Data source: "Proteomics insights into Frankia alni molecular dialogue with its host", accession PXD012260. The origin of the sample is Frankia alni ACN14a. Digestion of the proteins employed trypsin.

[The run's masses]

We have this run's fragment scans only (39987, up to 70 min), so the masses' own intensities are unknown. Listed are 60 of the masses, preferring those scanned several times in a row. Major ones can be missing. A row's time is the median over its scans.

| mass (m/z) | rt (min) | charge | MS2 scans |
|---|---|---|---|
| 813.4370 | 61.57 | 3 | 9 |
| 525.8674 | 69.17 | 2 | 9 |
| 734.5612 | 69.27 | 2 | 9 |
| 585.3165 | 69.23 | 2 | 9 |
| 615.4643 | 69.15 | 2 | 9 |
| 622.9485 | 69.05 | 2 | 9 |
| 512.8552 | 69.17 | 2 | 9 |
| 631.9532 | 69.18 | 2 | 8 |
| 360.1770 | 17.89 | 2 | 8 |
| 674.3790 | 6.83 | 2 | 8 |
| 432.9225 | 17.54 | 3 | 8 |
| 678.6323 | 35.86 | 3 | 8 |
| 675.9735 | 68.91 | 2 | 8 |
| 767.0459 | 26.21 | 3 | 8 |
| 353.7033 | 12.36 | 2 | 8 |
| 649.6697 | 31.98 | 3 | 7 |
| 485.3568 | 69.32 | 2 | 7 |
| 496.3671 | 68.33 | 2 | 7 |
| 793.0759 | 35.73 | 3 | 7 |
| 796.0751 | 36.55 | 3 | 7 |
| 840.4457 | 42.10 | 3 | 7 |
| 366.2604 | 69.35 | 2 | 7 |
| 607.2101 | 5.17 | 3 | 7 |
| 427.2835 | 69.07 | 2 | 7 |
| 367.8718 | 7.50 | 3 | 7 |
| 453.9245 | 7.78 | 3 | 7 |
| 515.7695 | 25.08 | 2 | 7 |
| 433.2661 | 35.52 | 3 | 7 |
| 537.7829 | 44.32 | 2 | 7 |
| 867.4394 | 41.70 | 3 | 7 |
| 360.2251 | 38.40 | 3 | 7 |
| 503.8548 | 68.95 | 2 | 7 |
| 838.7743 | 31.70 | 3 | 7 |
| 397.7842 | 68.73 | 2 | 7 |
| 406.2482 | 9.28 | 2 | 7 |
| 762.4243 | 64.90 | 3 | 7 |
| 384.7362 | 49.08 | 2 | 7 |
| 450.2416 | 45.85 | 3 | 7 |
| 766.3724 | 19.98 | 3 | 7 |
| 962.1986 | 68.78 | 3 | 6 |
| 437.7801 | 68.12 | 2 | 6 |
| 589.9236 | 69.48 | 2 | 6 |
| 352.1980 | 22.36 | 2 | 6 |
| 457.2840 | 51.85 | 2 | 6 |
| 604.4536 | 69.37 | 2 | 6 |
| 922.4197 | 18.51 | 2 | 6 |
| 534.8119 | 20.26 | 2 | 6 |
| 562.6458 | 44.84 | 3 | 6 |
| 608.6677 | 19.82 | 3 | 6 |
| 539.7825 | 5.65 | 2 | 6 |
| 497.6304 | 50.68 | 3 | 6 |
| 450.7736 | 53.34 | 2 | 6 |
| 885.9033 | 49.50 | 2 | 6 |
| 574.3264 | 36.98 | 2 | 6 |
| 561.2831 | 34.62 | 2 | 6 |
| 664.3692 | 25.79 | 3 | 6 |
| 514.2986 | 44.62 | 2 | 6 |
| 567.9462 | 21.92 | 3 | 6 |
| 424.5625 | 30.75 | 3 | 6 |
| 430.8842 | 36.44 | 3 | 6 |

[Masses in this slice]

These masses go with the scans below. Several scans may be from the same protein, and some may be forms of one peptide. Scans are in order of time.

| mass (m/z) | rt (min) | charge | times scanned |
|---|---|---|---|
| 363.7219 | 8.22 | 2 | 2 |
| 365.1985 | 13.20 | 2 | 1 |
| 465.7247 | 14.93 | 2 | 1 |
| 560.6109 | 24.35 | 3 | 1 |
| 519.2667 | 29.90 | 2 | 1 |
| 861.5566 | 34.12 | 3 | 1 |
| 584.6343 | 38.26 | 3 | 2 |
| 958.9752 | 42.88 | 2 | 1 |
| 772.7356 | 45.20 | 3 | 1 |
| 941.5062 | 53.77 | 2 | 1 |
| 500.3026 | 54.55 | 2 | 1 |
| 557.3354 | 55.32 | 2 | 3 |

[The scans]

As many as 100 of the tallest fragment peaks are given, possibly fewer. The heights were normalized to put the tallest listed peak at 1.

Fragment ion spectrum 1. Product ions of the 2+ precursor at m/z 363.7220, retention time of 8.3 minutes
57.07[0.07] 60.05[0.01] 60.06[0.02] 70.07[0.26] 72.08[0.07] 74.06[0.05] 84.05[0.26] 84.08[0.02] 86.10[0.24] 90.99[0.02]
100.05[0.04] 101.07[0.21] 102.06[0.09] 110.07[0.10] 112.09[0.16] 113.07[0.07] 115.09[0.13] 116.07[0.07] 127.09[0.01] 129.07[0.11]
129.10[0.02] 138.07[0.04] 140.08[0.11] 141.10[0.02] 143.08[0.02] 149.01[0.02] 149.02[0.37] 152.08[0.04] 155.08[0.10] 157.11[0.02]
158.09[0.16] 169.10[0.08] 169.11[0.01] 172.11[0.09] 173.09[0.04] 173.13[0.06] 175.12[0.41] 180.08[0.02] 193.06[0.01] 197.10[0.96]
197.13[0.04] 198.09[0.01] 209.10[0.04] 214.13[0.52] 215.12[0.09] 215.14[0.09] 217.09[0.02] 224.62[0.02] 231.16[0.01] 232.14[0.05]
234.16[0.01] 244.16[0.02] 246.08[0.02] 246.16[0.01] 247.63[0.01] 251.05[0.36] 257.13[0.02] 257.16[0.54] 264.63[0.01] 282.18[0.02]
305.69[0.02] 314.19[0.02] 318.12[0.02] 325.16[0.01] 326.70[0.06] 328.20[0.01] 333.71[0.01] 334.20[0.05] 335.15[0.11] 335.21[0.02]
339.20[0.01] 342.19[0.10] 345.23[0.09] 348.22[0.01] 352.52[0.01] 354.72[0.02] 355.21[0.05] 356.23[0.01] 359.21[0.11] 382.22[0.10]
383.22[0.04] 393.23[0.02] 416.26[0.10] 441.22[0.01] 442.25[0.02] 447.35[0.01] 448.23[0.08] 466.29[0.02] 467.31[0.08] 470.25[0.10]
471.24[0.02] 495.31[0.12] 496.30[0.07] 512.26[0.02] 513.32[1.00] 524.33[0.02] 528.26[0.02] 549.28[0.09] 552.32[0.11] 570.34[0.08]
Putative peptide: GRPAIGR (prob. 0.99)
From: Levansucrase (Beta-D-fructofuranosyl transferase) (Sucrose 6-fructosyl transferase) (FRAAL2465, Q0RMY2)
Assignments:
- immonium P, 70.07
- immonium L/I, 86.10
- immonium R-NH3, 112.09
- PA-CO internal, 141.10
- y1-H2O, 157.11
- y1-NH3, 158.09
- PA internal, 169.10
- y1, 175.12
- b2-NH3, 197.10
- b2, 214.13
- y2-NH3, 215.12
- y2, 232.14
- y5(2+), 257.16
- PAI internal, 282.18
- y6-NH3(2+), 326.70
- y3-NH3, 328.20
- y6(2+), 335.21
- PAIG internal, 339.20
- y3, 345.23
- precursor-H2O(2+), 354.72
- precursor-NH3(2+), 355.21
- b4, 382.22
- y4, 416.26
- a5, 467.31
- b5, 495.31
- y5-NH3, 496.30
- y5, 513.32
- a6, 524.33
- b6, 552.32

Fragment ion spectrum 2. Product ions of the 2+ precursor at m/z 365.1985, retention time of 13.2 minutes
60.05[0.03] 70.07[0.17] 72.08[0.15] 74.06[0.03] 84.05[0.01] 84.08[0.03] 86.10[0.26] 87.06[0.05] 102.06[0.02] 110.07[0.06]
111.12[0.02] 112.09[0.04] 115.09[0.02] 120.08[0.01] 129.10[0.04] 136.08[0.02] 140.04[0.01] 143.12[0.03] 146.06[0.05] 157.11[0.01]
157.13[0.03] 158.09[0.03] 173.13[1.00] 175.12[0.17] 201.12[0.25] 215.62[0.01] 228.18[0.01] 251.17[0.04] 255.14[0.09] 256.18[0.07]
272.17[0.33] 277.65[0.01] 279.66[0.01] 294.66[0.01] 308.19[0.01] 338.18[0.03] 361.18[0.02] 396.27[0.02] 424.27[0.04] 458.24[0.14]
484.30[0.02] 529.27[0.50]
Putative peptide: SLAGEPR (prob. 0.98)
From: SAM-dependent MTase RsmB/NOP-type domain-containing protein (FRAAL5224, Q0RF90)
Assignments:
- a1, 60.05
- immonium P, 70.07
- immonium E-H2O, 84.05
- immonium L/I, 86.10
- immonium E, 102.06
- immonium R-NH3, 112.09
- y1-H2O, 157.11
- y1-NH3, 158.09
- a2, 173.13
- y1, 175.12
- b2, 201.12
- y2-NH3, 255.14
- y2, 272.17
- y4, 458.24
- y5, 529.27

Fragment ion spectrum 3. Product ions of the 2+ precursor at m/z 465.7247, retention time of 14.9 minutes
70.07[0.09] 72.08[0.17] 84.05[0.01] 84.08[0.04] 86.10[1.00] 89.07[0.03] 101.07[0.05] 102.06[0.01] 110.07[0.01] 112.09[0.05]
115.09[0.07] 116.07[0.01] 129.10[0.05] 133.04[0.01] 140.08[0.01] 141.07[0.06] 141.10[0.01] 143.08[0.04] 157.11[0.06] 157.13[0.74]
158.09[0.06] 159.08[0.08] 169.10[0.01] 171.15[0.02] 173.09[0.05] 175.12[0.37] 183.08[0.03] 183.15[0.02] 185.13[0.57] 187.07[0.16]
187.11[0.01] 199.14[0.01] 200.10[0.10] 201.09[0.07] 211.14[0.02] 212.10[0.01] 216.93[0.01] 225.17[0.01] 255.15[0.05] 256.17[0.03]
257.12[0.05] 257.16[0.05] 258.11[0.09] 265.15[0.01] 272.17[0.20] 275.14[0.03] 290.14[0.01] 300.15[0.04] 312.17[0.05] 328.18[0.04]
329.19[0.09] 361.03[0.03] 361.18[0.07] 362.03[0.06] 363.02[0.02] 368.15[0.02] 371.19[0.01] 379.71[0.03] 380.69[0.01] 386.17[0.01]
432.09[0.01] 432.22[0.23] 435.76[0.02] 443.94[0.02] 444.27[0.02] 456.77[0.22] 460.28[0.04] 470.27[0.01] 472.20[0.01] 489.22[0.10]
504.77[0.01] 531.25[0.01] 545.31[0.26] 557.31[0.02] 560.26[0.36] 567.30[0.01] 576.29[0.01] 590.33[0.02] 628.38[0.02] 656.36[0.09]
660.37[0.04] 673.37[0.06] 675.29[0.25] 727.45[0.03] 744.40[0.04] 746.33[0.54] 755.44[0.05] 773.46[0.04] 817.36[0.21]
Putative peptide: LAADAC(cam)GPR (prob. 0.99)
From: Levansucrase (Beta-D-fructofuranosyl transferase) (Sucrose 6-fructosyl transferase) (FRAAL2465, Q0RMY2)
Assignments:
- immonium P, 70.07
- immonium L/I, 86.10
- immonium R-NH3, 112.09
- AA-CO internal, 115.09
- immonium C(cam), 133.04
- AA internal, 143.08
- y1-H2O, 157.11
- a2, 157.13
- y1-NH3, 158.09
- AD-CO internal, 159.08
- y1, 175.12
- b2, 185.13
- AD internal, 187.07
- y2-NH3, 255.15
- b3, 256.17
- AAD internal, 258.11
- y2, 272.17
- y3-NH3, 312.17
- y3, 329.19
- b4, 371.19
- y4-NH3, 472.20
- y4, 489.22
- y5, 560.26
- y6, 675.29
- y7, 746.33
- y8, 817.36

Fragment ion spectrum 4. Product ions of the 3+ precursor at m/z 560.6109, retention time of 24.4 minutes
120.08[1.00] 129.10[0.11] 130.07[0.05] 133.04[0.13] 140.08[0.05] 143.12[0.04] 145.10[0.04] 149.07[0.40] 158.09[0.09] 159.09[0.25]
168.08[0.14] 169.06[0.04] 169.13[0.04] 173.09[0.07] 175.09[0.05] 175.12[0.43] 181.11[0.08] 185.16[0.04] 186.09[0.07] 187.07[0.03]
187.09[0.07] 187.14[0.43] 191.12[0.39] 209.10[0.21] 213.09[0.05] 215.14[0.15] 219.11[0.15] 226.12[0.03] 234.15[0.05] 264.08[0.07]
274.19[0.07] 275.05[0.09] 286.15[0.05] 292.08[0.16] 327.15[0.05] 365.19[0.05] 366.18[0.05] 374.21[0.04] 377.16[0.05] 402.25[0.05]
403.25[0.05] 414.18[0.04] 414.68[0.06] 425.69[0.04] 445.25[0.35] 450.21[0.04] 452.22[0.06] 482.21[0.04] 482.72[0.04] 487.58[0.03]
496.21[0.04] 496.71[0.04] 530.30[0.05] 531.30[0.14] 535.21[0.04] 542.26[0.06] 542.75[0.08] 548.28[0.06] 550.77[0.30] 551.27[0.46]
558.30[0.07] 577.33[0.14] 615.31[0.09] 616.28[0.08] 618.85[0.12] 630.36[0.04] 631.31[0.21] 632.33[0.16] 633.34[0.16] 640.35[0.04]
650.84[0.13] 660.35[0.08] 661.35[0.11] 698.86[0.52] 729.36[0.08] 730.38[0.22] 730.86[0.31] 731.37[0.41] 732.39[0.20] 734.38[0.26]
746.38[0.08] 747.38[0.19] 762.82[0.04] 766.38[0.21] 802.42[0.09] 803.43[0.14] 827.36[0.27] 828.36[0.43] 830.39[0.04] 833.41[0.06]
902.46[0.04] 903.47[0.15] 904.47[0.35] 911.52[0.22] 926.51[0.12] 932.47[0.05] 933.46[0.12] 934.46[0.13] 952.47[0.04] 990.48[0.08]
Putative peptide: FAC(cam)M(ox)ARPVVADAAQR selected as M+1 (prob. 0.99)
From: Levansucrase (Beta-D-fructofuranosyl transferase) (Sucrose 6-fructosyl transferase) (FRAAL2465, Q0RMY2)
Assignments:
- immonium F, 120.08
- immonium C(cam), 133.04
- y1-NH3, 158.09
- y1, 175.12
- a2, 191.12
- b2, 219.11
- y2-NH3, 286.15
- y3, 374.21
- b6(2+), 377.16
- b7(2+), 425.69
- y4, 445.25
- y13(3+), 487.58
- C(cam)M(ox)AR internal, 535.21
- y5-H2O, 542.26
- b10-H2O(2+), 551.27
- y11(2+), 577.33
- y12-CH4SO(2+), 618.85
- y6, 631.31
- y12(2+), 650.84
- y13-CH4SO(2+), 698.86
- y7, 730.38
- y13(2+), 730.86
- y13(2+)+i, 731.37
- y14-CH4SO(2+), 734.38
- y14(2+), 766.38
- y9, 926.51

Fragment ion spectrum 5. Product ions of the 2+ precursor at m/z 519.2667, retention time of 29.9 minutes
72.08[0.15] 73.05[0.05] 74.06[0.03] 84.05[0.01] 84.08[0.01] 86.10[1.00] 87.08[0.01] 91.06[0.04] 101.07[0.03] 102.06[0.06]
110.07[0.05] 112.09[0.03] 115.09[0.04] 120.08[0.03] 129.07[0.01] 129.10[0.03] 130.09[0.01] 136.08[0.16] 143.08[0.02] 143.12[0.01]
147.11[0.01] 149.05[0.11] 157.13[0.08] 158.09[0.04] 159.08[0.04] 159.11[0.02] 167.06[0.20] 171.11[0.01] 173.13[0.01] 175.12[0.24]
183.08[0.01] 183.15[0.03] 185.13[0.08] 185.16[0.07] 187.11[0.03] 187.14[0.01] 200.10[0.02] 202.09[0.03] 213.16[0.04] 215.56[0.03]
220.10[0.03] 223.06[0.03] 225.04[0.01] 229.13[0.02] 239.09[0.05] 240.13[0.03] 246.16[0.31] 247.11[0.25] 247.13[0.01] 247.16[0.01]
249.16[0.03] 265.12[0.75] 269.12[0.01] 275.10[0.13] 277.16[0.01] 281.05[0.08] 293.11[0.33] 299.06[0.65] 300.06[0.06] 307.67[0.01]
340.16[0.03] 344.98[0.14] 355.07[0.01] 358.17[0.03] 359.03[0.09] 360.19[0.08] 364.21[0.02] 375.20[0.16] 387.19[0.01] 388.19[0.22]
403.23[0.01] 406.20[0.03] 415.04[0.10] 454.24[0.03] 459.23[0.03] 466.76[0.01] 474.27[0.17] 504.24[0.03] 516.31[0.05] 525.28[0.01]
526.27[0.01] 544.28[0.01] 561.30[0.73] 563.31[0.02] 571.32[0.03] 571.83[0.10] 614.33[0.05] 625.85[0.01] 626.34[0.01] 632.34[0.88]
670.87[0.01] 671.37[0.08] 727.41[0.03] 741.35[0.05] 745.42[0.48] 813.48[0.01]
Putative peptide: EYLASVEAR (prob. 0.99)
From: Levansucrase (Beta-D-fructofuranosyl transferase) (Sucrose 6-fructosyl transferase) (FRAAL2465, Q0RMY2)
Assignments:
- immonium V, 72.08
- immonium E-H2O, 84.05
- immonium L/I, 86.10
- a1, 102.06
- immonium R-NH3, 112.09
- immonium Y, 136.08
- LA-CO internal, 157.13
- y1-NH3, 158.09
- AS internal, 159.08
- SV-CO internal, 159.11
- y1, 175.12
- LA internal, 185.13
- SV internal, 187.11
- y2-NH3, 229.13
- y2, 246.16
- YL-CO internal, 249.16
- a2, 265.12
- b2-H2O, 275.10
- YL internal, 277.16
- b2, 293.11
- y6-H2O(2+), 307.67
- y3-NH3, 358.17
- y3, 375.20
- ASVE internal, 387.19
- b3-H2O, 388.19
- b3, 406.20
- b4-H2O, 459.23
- y4, 474.27
- y5-NH3, 544.28
- y5, 561.30
- y6-H2O, 614.33
- y6, 632.34
- y7-H2O, 727.41
- y7, 745.42

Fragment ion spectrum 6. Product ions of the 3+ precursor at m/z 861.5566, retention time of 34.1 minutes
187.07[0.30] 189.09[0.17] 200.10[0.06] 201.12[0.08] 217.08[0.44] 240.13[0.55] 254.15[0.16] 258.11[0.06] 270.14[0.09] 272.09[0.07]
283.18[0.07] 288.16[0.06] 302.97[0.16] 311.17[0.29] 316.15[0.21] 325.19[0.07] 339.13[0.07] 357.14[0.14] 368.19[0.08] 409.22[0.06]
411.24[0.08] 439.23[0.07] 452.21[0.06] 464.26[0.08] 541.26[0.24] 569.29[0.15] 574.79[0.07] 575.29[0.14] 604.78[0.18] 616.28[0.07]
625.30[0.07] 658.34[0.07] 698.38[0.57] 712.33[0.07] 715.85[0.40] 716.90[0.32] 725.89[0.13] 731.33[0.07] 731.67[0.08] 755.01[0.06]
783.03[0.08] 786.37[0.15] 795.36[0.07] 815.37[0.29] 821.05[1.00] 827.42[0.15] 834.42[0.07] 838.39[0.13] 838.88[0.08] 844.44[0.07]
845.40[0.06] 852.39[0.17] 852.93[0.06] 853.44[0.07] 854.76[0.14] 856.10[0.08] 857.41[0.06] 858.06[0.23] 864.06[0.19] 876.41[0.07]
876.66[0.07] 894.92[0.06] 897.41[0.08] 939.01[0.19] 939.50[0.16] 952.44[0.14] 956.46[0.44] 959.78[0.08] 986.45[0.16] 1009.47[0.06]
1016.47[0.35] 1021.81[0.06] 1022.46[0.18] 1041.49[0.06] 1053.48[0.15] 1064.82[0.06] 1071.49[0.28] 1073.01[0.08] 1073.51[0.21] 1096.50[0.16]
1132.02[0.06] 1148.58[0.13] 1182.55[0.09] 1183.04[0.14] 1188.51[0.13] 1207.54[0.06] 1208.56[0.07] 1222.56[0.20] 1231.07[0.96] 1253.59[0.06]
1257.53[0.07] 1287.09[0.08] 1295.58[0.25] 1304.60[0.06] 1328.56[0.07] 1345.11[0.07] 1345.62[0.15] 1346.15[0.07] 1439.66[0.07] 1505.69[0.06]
Putative peptide: not identified

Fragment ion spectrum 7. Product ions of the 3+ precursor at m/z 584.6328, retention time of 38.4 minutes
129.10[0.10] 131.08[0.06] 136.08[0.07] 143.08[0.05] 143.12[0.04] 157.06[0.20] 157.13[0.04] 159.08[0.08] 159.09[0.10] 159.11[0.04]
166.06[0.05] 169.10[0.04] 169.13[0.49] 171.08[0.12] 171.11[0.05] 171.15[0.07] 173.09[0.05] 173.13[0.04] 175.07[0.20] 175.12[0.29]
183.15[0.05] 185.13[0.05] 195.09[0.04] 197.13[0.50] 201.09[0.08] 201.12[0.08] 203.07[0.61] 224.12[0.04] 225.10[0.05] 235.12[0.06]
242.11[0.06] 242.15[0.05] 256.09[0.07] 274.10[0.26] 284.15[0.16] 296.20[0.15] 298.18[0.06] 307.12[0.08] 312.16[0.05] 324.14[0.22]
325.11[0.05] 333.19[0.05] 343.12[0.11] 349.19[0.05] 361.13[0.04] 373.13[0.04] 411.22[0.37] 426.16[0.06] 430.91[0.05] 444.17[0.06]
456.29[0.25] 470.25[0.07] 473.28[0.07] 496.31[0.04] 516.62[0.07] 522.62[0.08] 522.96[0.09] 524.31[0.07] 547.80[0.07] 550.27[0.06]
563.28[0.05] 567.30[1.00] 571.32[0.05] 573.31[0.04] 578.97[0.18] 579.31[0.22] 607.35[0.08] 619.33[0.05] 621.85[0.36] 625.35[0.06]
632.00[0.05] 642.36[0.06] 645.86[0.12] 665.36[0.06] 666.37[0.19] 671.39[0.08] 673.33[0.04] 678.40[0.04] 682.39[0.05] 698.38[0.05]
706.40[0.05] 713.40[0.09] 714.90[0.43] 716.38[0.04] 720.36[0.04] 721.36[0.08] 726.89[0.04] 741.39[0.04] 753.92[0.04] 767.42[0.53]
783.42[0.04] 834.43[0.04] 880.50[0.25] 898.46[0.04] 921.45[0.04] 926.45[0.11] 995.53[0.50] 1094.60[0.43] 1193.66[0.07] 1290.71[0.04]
Putative peptide: SDASTPVVDITVPHSAR (prob. 0.90)
From: S-adenosyl methyltransferase (FRAAL0147, Q0RUB7)
Assignments:
- AS-CO internal, 131.08
- AS internal, 159.08
- PV-CO internal, 169.13
- TV-CO internal, 173.13
- a2, 175.07
- y1, 175.12
- PV internal, 197.13
- TV internal, 201.12
- b2, 203.07
- HS internal, 225.10
- PH internal, 235.12
- b3-H2O, 256.09
- b3, 274.10
- y5(2+), 284.15
- PVV internal, 296.20
- TPV internal, 298.18
- y3, 333.19
- b4-H2O, 343.12
- b4, 361.13
- PVVD internal, 411.22
- b5-H2O, 444.17
- y4, 470.25
- PVVDI internal, 524.31
- y10(2+), 547.80
- y5-NH3, 550.27
- y5, 567.30
- PVVDIT internal, 625.35
- y12(2+), 645.86
- y6, 666.37
- y7, 767.42
- y8, 880.50
- y9, 995.53
- y10, 1094.60
- y11, 1193.66
- y12, 1290.71

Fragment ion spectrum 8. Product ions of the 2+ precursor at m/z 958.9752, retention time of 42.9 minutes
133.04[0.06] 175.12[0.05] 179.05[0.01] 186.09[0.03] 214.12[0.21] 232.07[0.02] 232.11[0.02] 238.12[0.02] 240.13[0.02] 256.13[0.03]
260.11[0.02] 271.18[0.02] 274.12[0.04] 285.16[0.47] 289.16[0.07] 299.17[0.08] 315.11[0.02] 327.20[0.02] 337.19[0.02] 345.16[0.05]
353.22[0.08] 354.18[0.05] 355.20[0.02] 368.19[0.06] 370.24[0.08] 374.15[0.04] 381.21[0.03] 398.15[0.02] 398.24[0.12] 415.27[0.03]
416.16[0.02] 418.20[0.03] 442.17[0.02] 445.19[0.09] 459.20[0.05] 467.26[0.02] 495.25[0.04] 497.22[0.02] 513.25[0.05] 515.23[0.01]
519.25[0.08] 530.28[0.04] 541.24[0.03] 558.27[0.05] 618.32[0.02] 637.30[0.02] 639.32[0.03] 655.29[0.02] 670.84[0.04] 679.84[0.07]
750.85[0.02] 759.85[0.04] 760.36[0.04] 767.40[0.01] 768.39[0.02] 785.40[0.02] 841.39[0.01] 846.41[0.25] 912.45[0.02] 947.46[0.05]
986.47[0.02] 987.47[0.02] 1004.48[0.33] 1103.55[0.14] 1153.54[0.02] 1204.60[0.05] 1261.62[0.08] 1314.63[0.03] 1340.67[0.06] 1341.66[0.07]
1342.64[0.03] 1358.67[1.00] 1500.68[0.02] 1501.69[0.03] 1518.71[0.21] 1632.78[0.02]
Putative peptide: VNALC(cam)PGTVGTPMVTENR selected as M+1 (prob. 0.99)
From: Carveol dehydrogenase ((+)-trans-carveol dehydrogenase) (CDH) (FRAAL3298, Q0RKL5)
Assignments:
- immonium C(cam), 133.04
- y1, 175.12
- NA internal, 186.09
- b2, 214.12
- PGT-H2O internal, 238.12
- PGT internal, 256.13
- LC(cam) internal, 274.12
- b3, 285.16
- y2, 289.16
- NAL internal, 299.17
- C(cam)PG internal, 315.11
- ALC(cam) internal, 345.16
- PGTV internal, 355.20
- a4, 370.24
- b4-NH3, 381.21
- b4, 398.24
- C(cam)PGT internal, 416.16
- y3, 418.20
- NALC(cam) internal, 459.20
- y4, 519.25
- a5, 530.28
- b5-NH3, 541.24
- b5, 558.27
- y5, 618.32
- y13-H2O(2+), 670.84
- y13(2+), 679.84
- y14-H2O(2+), 750.85
- y14(2+), 759.85
- y14(2+)+i, 760.36
- y7, 846.41
- b9, 912.45
- y8, 947.46
- y9-H2O, 986.47
- y9-H2O+i, 987.47
- y9, 1004.48
- y10, 1103.55
- y11, 1204.60
- y12, 1261.62
- y13-H2O, 1340.67
- y13-NH3, 1341.66
- y13, 1358.67
- y14, 1518.71

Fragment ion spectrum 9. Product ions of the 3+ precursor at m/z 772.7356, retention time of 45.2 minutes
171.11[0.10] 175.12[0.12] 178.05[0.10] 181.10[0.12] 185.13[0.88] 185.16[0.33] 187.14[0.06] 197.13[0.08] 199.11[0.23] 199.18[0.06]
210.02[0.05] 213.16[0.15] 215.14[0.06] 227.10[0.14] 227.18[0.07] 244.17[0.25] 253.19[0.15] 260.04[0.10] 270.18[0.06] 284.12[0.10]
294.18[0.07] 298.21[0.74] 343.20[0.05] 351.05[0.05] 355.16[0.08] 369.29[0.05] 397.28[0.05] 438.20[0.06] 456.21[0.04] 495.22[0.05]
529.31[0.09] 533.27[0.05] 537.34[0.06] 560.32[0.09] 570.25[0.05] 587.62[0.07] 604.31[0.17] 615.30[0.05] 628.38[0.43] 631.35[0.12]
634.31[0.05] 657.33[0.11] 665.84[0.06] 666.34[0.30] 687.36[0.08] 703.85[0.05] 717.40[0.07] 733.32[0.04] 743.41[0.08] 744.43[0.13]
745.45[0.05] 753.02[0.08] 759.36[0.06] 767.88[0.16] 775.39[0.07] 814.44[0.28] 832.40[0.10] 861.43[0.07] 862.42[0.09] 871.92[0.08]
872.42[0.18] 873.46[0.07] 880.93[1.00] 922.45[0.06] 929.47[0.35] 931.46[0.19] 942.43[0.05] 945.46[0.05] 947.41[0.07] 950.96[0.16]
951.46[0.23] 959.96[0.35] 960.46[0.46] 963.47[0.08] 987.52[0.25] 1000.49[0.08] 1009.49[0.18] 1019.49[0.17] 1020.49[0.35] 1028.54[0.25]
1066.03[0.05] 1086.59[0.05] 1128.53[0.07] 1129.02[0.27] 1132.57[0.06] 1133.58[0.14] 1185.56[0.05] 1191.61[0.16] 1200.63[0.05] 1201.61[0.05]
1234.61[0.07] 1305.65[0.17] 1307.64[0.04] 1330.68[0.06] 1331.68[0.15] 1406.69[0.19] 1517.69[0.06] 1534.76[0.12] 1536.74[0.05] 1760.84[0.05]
Putative peptide: ALLVGTPEGATNYVDADVREPK selected as M+1 (prob. 0.99)
From: S-adenosyl methyltransferase (FRAAL0147, Q0RUB7)
Assignments:
- TP-CO internal, 171.11
- TP-H2O internal, 181.10
- b2, 185.13
- LV-CO internal, 185.16
- TP internal, 199.11
- LL-CO internal, 199.18
- LV internal, 213.16
- PE internal, 227.10
- LL internal, 227.18
- y2, 244.17
- LVG internal, 270.18
- PEG internal, 284.12
- b3, 298.21
- PEGA internal, 355.16
- a4, 369.29
- b4, 397.28
- PEGAT internal, 456.21
- y4, 529.31
- b6-H2O, 537.34
- PEGATN internal, 570.25
- y5, 628.38
- y12(2+), 703.85
- y6, 743.41
- y14-NH3(2+), 759.36
- y14(2+), 767.88
- y7, 814.44
- y15(2+), 832.40
- y16-H2O(2+), 871.92
- y16-NH3(2+), 872.42
- y16(2+), 880.93
- y17-H2O(2+), 922.45
- y8, 929.47
- y17(2+), 931.46
- y18-H2O(2+), 950.96
- y18-NH3(2+), 951.46
- y18(2+), 959.96
- y18(2+)+i, 960.46
- y19-H2O(2+), 1000.49
- y19(2+), 1009.49
- y9, 1028.54
- y20(2+), 1066.03
- y10, 1191.61
- y11, 1305.65
- y12, 1406.69
- y14, 1534.76
- y16, 1760.84

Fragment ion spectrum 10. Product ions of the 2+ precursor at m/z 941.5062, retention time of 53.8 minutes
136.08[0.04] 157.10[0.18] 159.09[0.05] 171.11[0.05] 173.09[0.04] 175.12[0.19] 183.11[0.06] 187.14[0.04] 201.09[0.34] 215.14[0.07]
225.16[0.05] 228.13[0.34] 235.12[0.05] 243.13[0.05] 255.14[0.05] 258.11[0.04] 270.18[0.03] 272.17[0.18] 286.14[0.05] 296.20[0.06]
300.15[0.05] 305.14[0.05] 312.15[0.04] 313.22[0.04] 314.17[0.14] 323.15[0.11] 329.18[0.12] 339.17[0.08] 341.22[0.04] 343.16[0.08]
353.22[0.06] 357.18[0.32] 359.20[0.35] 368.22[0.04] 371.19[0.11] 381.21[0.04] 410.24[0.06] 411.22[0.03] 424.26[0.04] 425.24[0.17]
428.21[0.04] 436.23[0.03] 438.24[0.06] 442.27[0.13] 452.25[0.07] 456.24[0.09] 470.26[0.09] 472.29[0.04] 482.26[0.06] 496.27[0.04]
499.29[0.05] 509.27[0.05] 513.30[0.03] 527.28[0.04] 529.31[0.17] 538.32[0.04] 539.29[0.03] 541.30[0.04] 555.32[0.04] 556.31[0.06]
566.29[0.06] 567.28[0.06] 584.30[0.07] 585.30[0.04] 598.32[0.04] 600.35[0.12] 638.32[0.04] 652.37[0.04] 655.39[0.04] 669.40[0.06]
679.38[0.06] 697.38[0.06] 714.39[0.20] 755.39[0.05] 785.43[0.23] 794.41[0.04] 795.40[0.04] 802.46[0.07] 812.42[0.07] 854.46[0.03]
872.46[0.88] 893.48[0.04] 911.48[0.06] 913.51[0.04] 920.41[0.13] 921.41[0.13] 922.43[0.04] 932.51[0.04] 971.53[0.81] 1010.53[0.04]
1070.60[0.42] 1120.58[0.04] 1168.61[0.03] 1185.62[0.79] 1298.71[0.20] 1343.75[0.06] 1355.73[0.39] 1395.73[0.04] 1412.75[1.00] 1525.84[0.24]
Putative peptide: GVAELGGLDVVSANAGISPR (prob. 0.99)
From: Carveol dehydrogenase ((+)-trans-carveol dehydrogenase) (CDH) (FRAAL3298, Q0RKL5)
Assignments:
- b2, 157.10
- VA internal, 171.11
- AE-CO internal, 173.09
- y1, 175.12
- AE internal, 201.09
- EL-CO internal, 215.14
- b3, 228.13
- EL internal, 243.13
- y2, 272.17
- GLD internal, 286.14
- VAE internal, 300.15
- AEL internal, 314.17
- a4, 329.18
- b4-H2O, 339.17
- GGLD internal, 343.16
- b4, 357.18
- y3, 359.20
- AELG internal, 371.19
- b5-H2O, 452.25
- b5, 470.26
- y4, 472.29
- b6-H2O, 509.27
- b6, 527.28
- y5, 529.31
- b7-H2O, 566.29
- b7, 584.30
- y6, 600.35
- b8-H2O, 679.38
- y7, 714.39
- y8, 785.43
- b9-H2O, 794.41
- b9, 812.42
- y9-H2O, 854.46
- y9, 872.46
- b10-H2O, 893.48
- b10, 911.48
- y10, 971.53
- y11, 1070.60
- y12, 1185.62
- y13, 1298.71
- y14, 1355.73
- y15-NH3, 1395.73
- y15, 1412.75
- y16, 1525.84

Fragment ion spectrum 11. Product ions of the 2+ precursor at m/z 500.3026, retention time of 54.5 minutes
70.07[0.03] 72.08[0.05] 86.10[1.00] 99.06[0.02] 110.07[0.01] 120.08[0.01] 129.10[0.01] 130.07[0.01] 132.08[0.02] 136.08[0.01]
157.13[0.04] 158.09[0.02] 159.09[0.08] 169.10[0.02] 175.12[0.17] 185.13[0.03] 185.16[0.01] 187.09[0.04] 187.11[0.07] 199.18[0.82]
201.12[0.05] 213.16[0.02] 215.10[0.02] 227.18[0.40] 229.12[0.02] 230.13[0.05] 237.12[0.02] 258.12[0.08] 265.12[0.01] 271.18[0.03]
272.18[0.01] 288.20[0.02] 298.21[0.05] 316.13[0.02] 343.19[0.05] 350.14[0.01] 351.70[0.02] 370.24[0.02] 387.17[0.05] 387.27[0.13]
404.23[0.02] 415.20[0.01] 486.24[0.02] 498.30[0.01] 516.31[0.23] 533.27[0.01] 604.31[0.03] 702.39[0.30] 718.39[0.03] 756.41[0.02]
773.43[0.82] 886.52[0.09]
Putative peptide: LLAWEVLR (prob. 0.99)
From: SAM-dependent MTase RsmB/NOP-type domain-containing protein (FRAAL5224, Q0RF90)
Assignments:
- immonium V, 72.08
- immonium L/I, 86.10
- LA-CO internal, 157.13
- y1-NH3, 158.09
- immonium W, 159.09
- y1, 175.12
- LA internal, 185.13
- VL-CO internal, 185.16
- a2, 199.18
- EV-CO internal, 201.12
- VL internal, 213.16
- b2, 227.18
- EV internal, 229.12
- AW-CO internal, 230.13
- AW internal, 258.12
- y2-NH3, 271.18
- y2, 288.20
- b3, 298.21
- y5-NH3(2+), 343.19
- y5(2+), 351.70
- y3-NH3, 370.24
- AWE internal, 387.17
- y3, 387.27
- WEV internal, 415.20
- AWEV internal, 486.24
- y4-H2O, 498.30
- y4, 516.31
- y5, 702.39
- y6-NH3, 756.41
- y6, 773.43
- y7, 886.52

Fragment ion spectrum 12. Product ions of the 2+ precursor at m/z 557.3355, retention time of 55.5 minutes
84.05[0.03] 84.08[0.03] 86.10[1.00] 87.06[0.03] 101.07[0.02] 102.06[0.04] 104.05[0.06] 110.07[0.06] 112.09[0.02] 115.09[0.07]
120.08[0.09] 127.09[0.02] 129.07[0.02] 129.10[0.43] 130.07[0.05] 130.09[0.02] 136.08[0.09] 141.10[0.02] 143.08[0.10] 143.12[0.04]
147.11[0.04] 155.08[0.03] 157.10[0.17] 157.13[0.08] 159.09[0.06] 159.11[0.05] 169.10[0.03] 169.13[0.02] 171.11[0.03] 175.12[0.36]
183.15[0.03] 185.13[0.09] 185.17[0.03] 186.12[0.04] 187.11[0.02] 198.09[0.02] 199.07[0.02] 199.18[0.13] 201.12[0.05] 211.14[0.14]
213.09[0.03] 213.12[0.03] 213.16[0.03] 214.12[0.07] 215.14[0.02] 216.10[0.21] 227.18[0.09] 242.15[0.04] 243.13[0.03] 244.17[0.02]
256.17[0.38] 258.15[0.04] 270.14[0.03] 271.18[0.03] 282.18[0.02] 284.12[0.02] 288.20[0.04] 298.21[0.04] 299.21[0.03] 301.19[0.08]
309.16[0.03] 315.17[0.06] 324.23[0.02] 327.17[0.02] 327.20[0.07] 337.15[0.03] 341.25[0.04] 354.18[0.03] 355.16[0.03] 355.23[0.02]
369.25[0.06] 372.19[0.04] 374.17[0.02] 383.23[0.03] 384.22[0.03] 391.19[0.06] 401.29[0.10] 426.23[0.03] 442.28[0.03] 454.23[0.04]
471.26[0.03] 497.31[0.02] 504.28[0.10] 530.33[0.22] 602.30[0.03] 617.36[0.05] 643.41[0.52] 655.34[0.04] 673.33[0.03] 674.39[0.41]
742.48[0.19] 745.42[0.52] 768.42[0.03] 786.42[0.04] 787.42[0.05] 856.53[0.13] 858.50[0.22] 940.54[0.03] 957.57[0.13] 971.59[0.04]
Putative peptide: AALLAGLLTDR (prob. 0.99)
From: SAM-dependent MTase RsmB/NOP-type domain-containing protein (FRAAL5224, Q0RF90)
Assignments:
- immonium L/I, 86.10
- immonium R-NH3, 112.09
- a2, 115.09
- b2, 143.08
- y1, 175.12
- LAG internal, 242.15
- b3, 256.17
- ALL internal, 298.21
- a4, 341.25
- LLAG internal, 355.23
- b4, 369.25
- y3-NH3, 374.17
- y3, 391.19
- b6, 497.31
- y4, 504.28
- y5, 617.36
- y6, 674.39
- y7, 745.42
- y8, 858.50
- y9, 971.59
Probably co-isolated: GVTNVLEILR [z=2] - b2 157.10, b3 258.15, y2 288.20, b4 372.19, y3 401.29, b5 471.26, y4 530.33, y5 643.41, y6 742.48, y7 856.53, y8 957.57

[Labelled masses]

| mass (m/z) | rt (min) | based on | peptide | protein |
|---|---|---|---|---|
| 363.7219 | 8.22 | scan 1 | GRPAIGR | Levansucrase (Beta-D-fructofuranosyl transferase) (Sucrose 6-fructosyl transferase) (Q0RMY2) |
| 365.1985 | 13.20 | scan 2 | SLAGEPR | SAM-dependent MTase RsmB/NOP-type domain-containing protein (Q0RF90) |
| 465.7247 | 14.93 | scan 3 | LAADAC(cam)GPR | Levansucrase (Beta-D-fructofuranosyl transferase) (Sucrose 6-fructosyl transferase) (Q0RMY2) |
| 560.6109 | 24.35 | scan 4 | FAC(cam)M(ox)ARPVVADAAQR selected as M+1 | Levansucrase (Beta-D-fructofuranosyl transferase) (Sucrose 6-fructosyl transferase) (Q0RMY2) |
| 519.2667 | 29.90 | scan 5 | EYLASVEAR | Levansucrase (Beta-D-fructofuranosyl transferase) (Sucrose 6-fructosyl transferase) (Q0RMY2) |
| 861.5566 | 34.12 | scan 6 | unknown | - |
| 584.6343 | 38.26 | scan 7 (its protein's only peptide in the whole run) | SDASTPVVDITVPHSAR | S-adenosyl methyltransferase (Q0RUB7) (rests on one peptide) |
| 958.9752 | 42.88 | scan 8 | VNALC(cam)PGTVGTPMVTENR selected as M+1 | Carveol dehydrogenase ((+)-trans-carveol dehydrogenase) (CDH) (Q0RKL5) |
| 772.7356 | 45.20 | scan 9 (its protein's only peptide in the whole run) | ALLVGTPEGATNYVDADVREPK selected as M+1 | S-adenosyl methyltransferase (Q0RUB7) (rests on one peptide) |
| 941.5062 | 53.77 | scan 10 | GVAELGGLDVVSANAGISPR | Carveol dehydrogenase ((+)-trans-carveol dehydrogenase) (CDH) (Q0RKL5) |
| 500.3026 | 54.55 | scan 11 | LLAWEVLR | SAM-dependent MTase RsmB/NOP-type domain-containing protein (Q0RF90) |
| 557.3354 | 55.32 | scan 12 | AALLAGLLTDR | SAM-dependent MTase RsmB/NOP-type domain-containing protein (Q0RF90) |

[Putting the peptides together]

- Scans 1, 3, 4 and 5: 4 peptides of Levansucrase (Beta-D-fructofuranosyl transferase) (Sucrose 6-fructosyl transferase) (FRAAL2465, Q0RMY2). These scans cover residues 9-26, 122-136 and 143-149 of its 171 residues.
- Scans 2, 11 and 12: 3 peptides of SAM-dependent MTase RsmB/NOP-type domain-containing protein (FRAAL5224, Q0RF90). These scans cover residues 23-30, 298-308 and 350-356 of its 497 residues.
- Scans 7 and 9: 2 peptides of S-adenosyl methyltransferase (FRAAL0147, Q0RUB7). These scans cover residues 2-18 and 115-136 of its 265 residues.
- Scans 8 and 10: 2 peptides of Carveol dehydrogenase ((+)-trans-carveol dehydrogenase) (CDH) (FRAAL3298, Q0RKL5). These scans cover residues 89-108 and 194-211 of its 279 residues.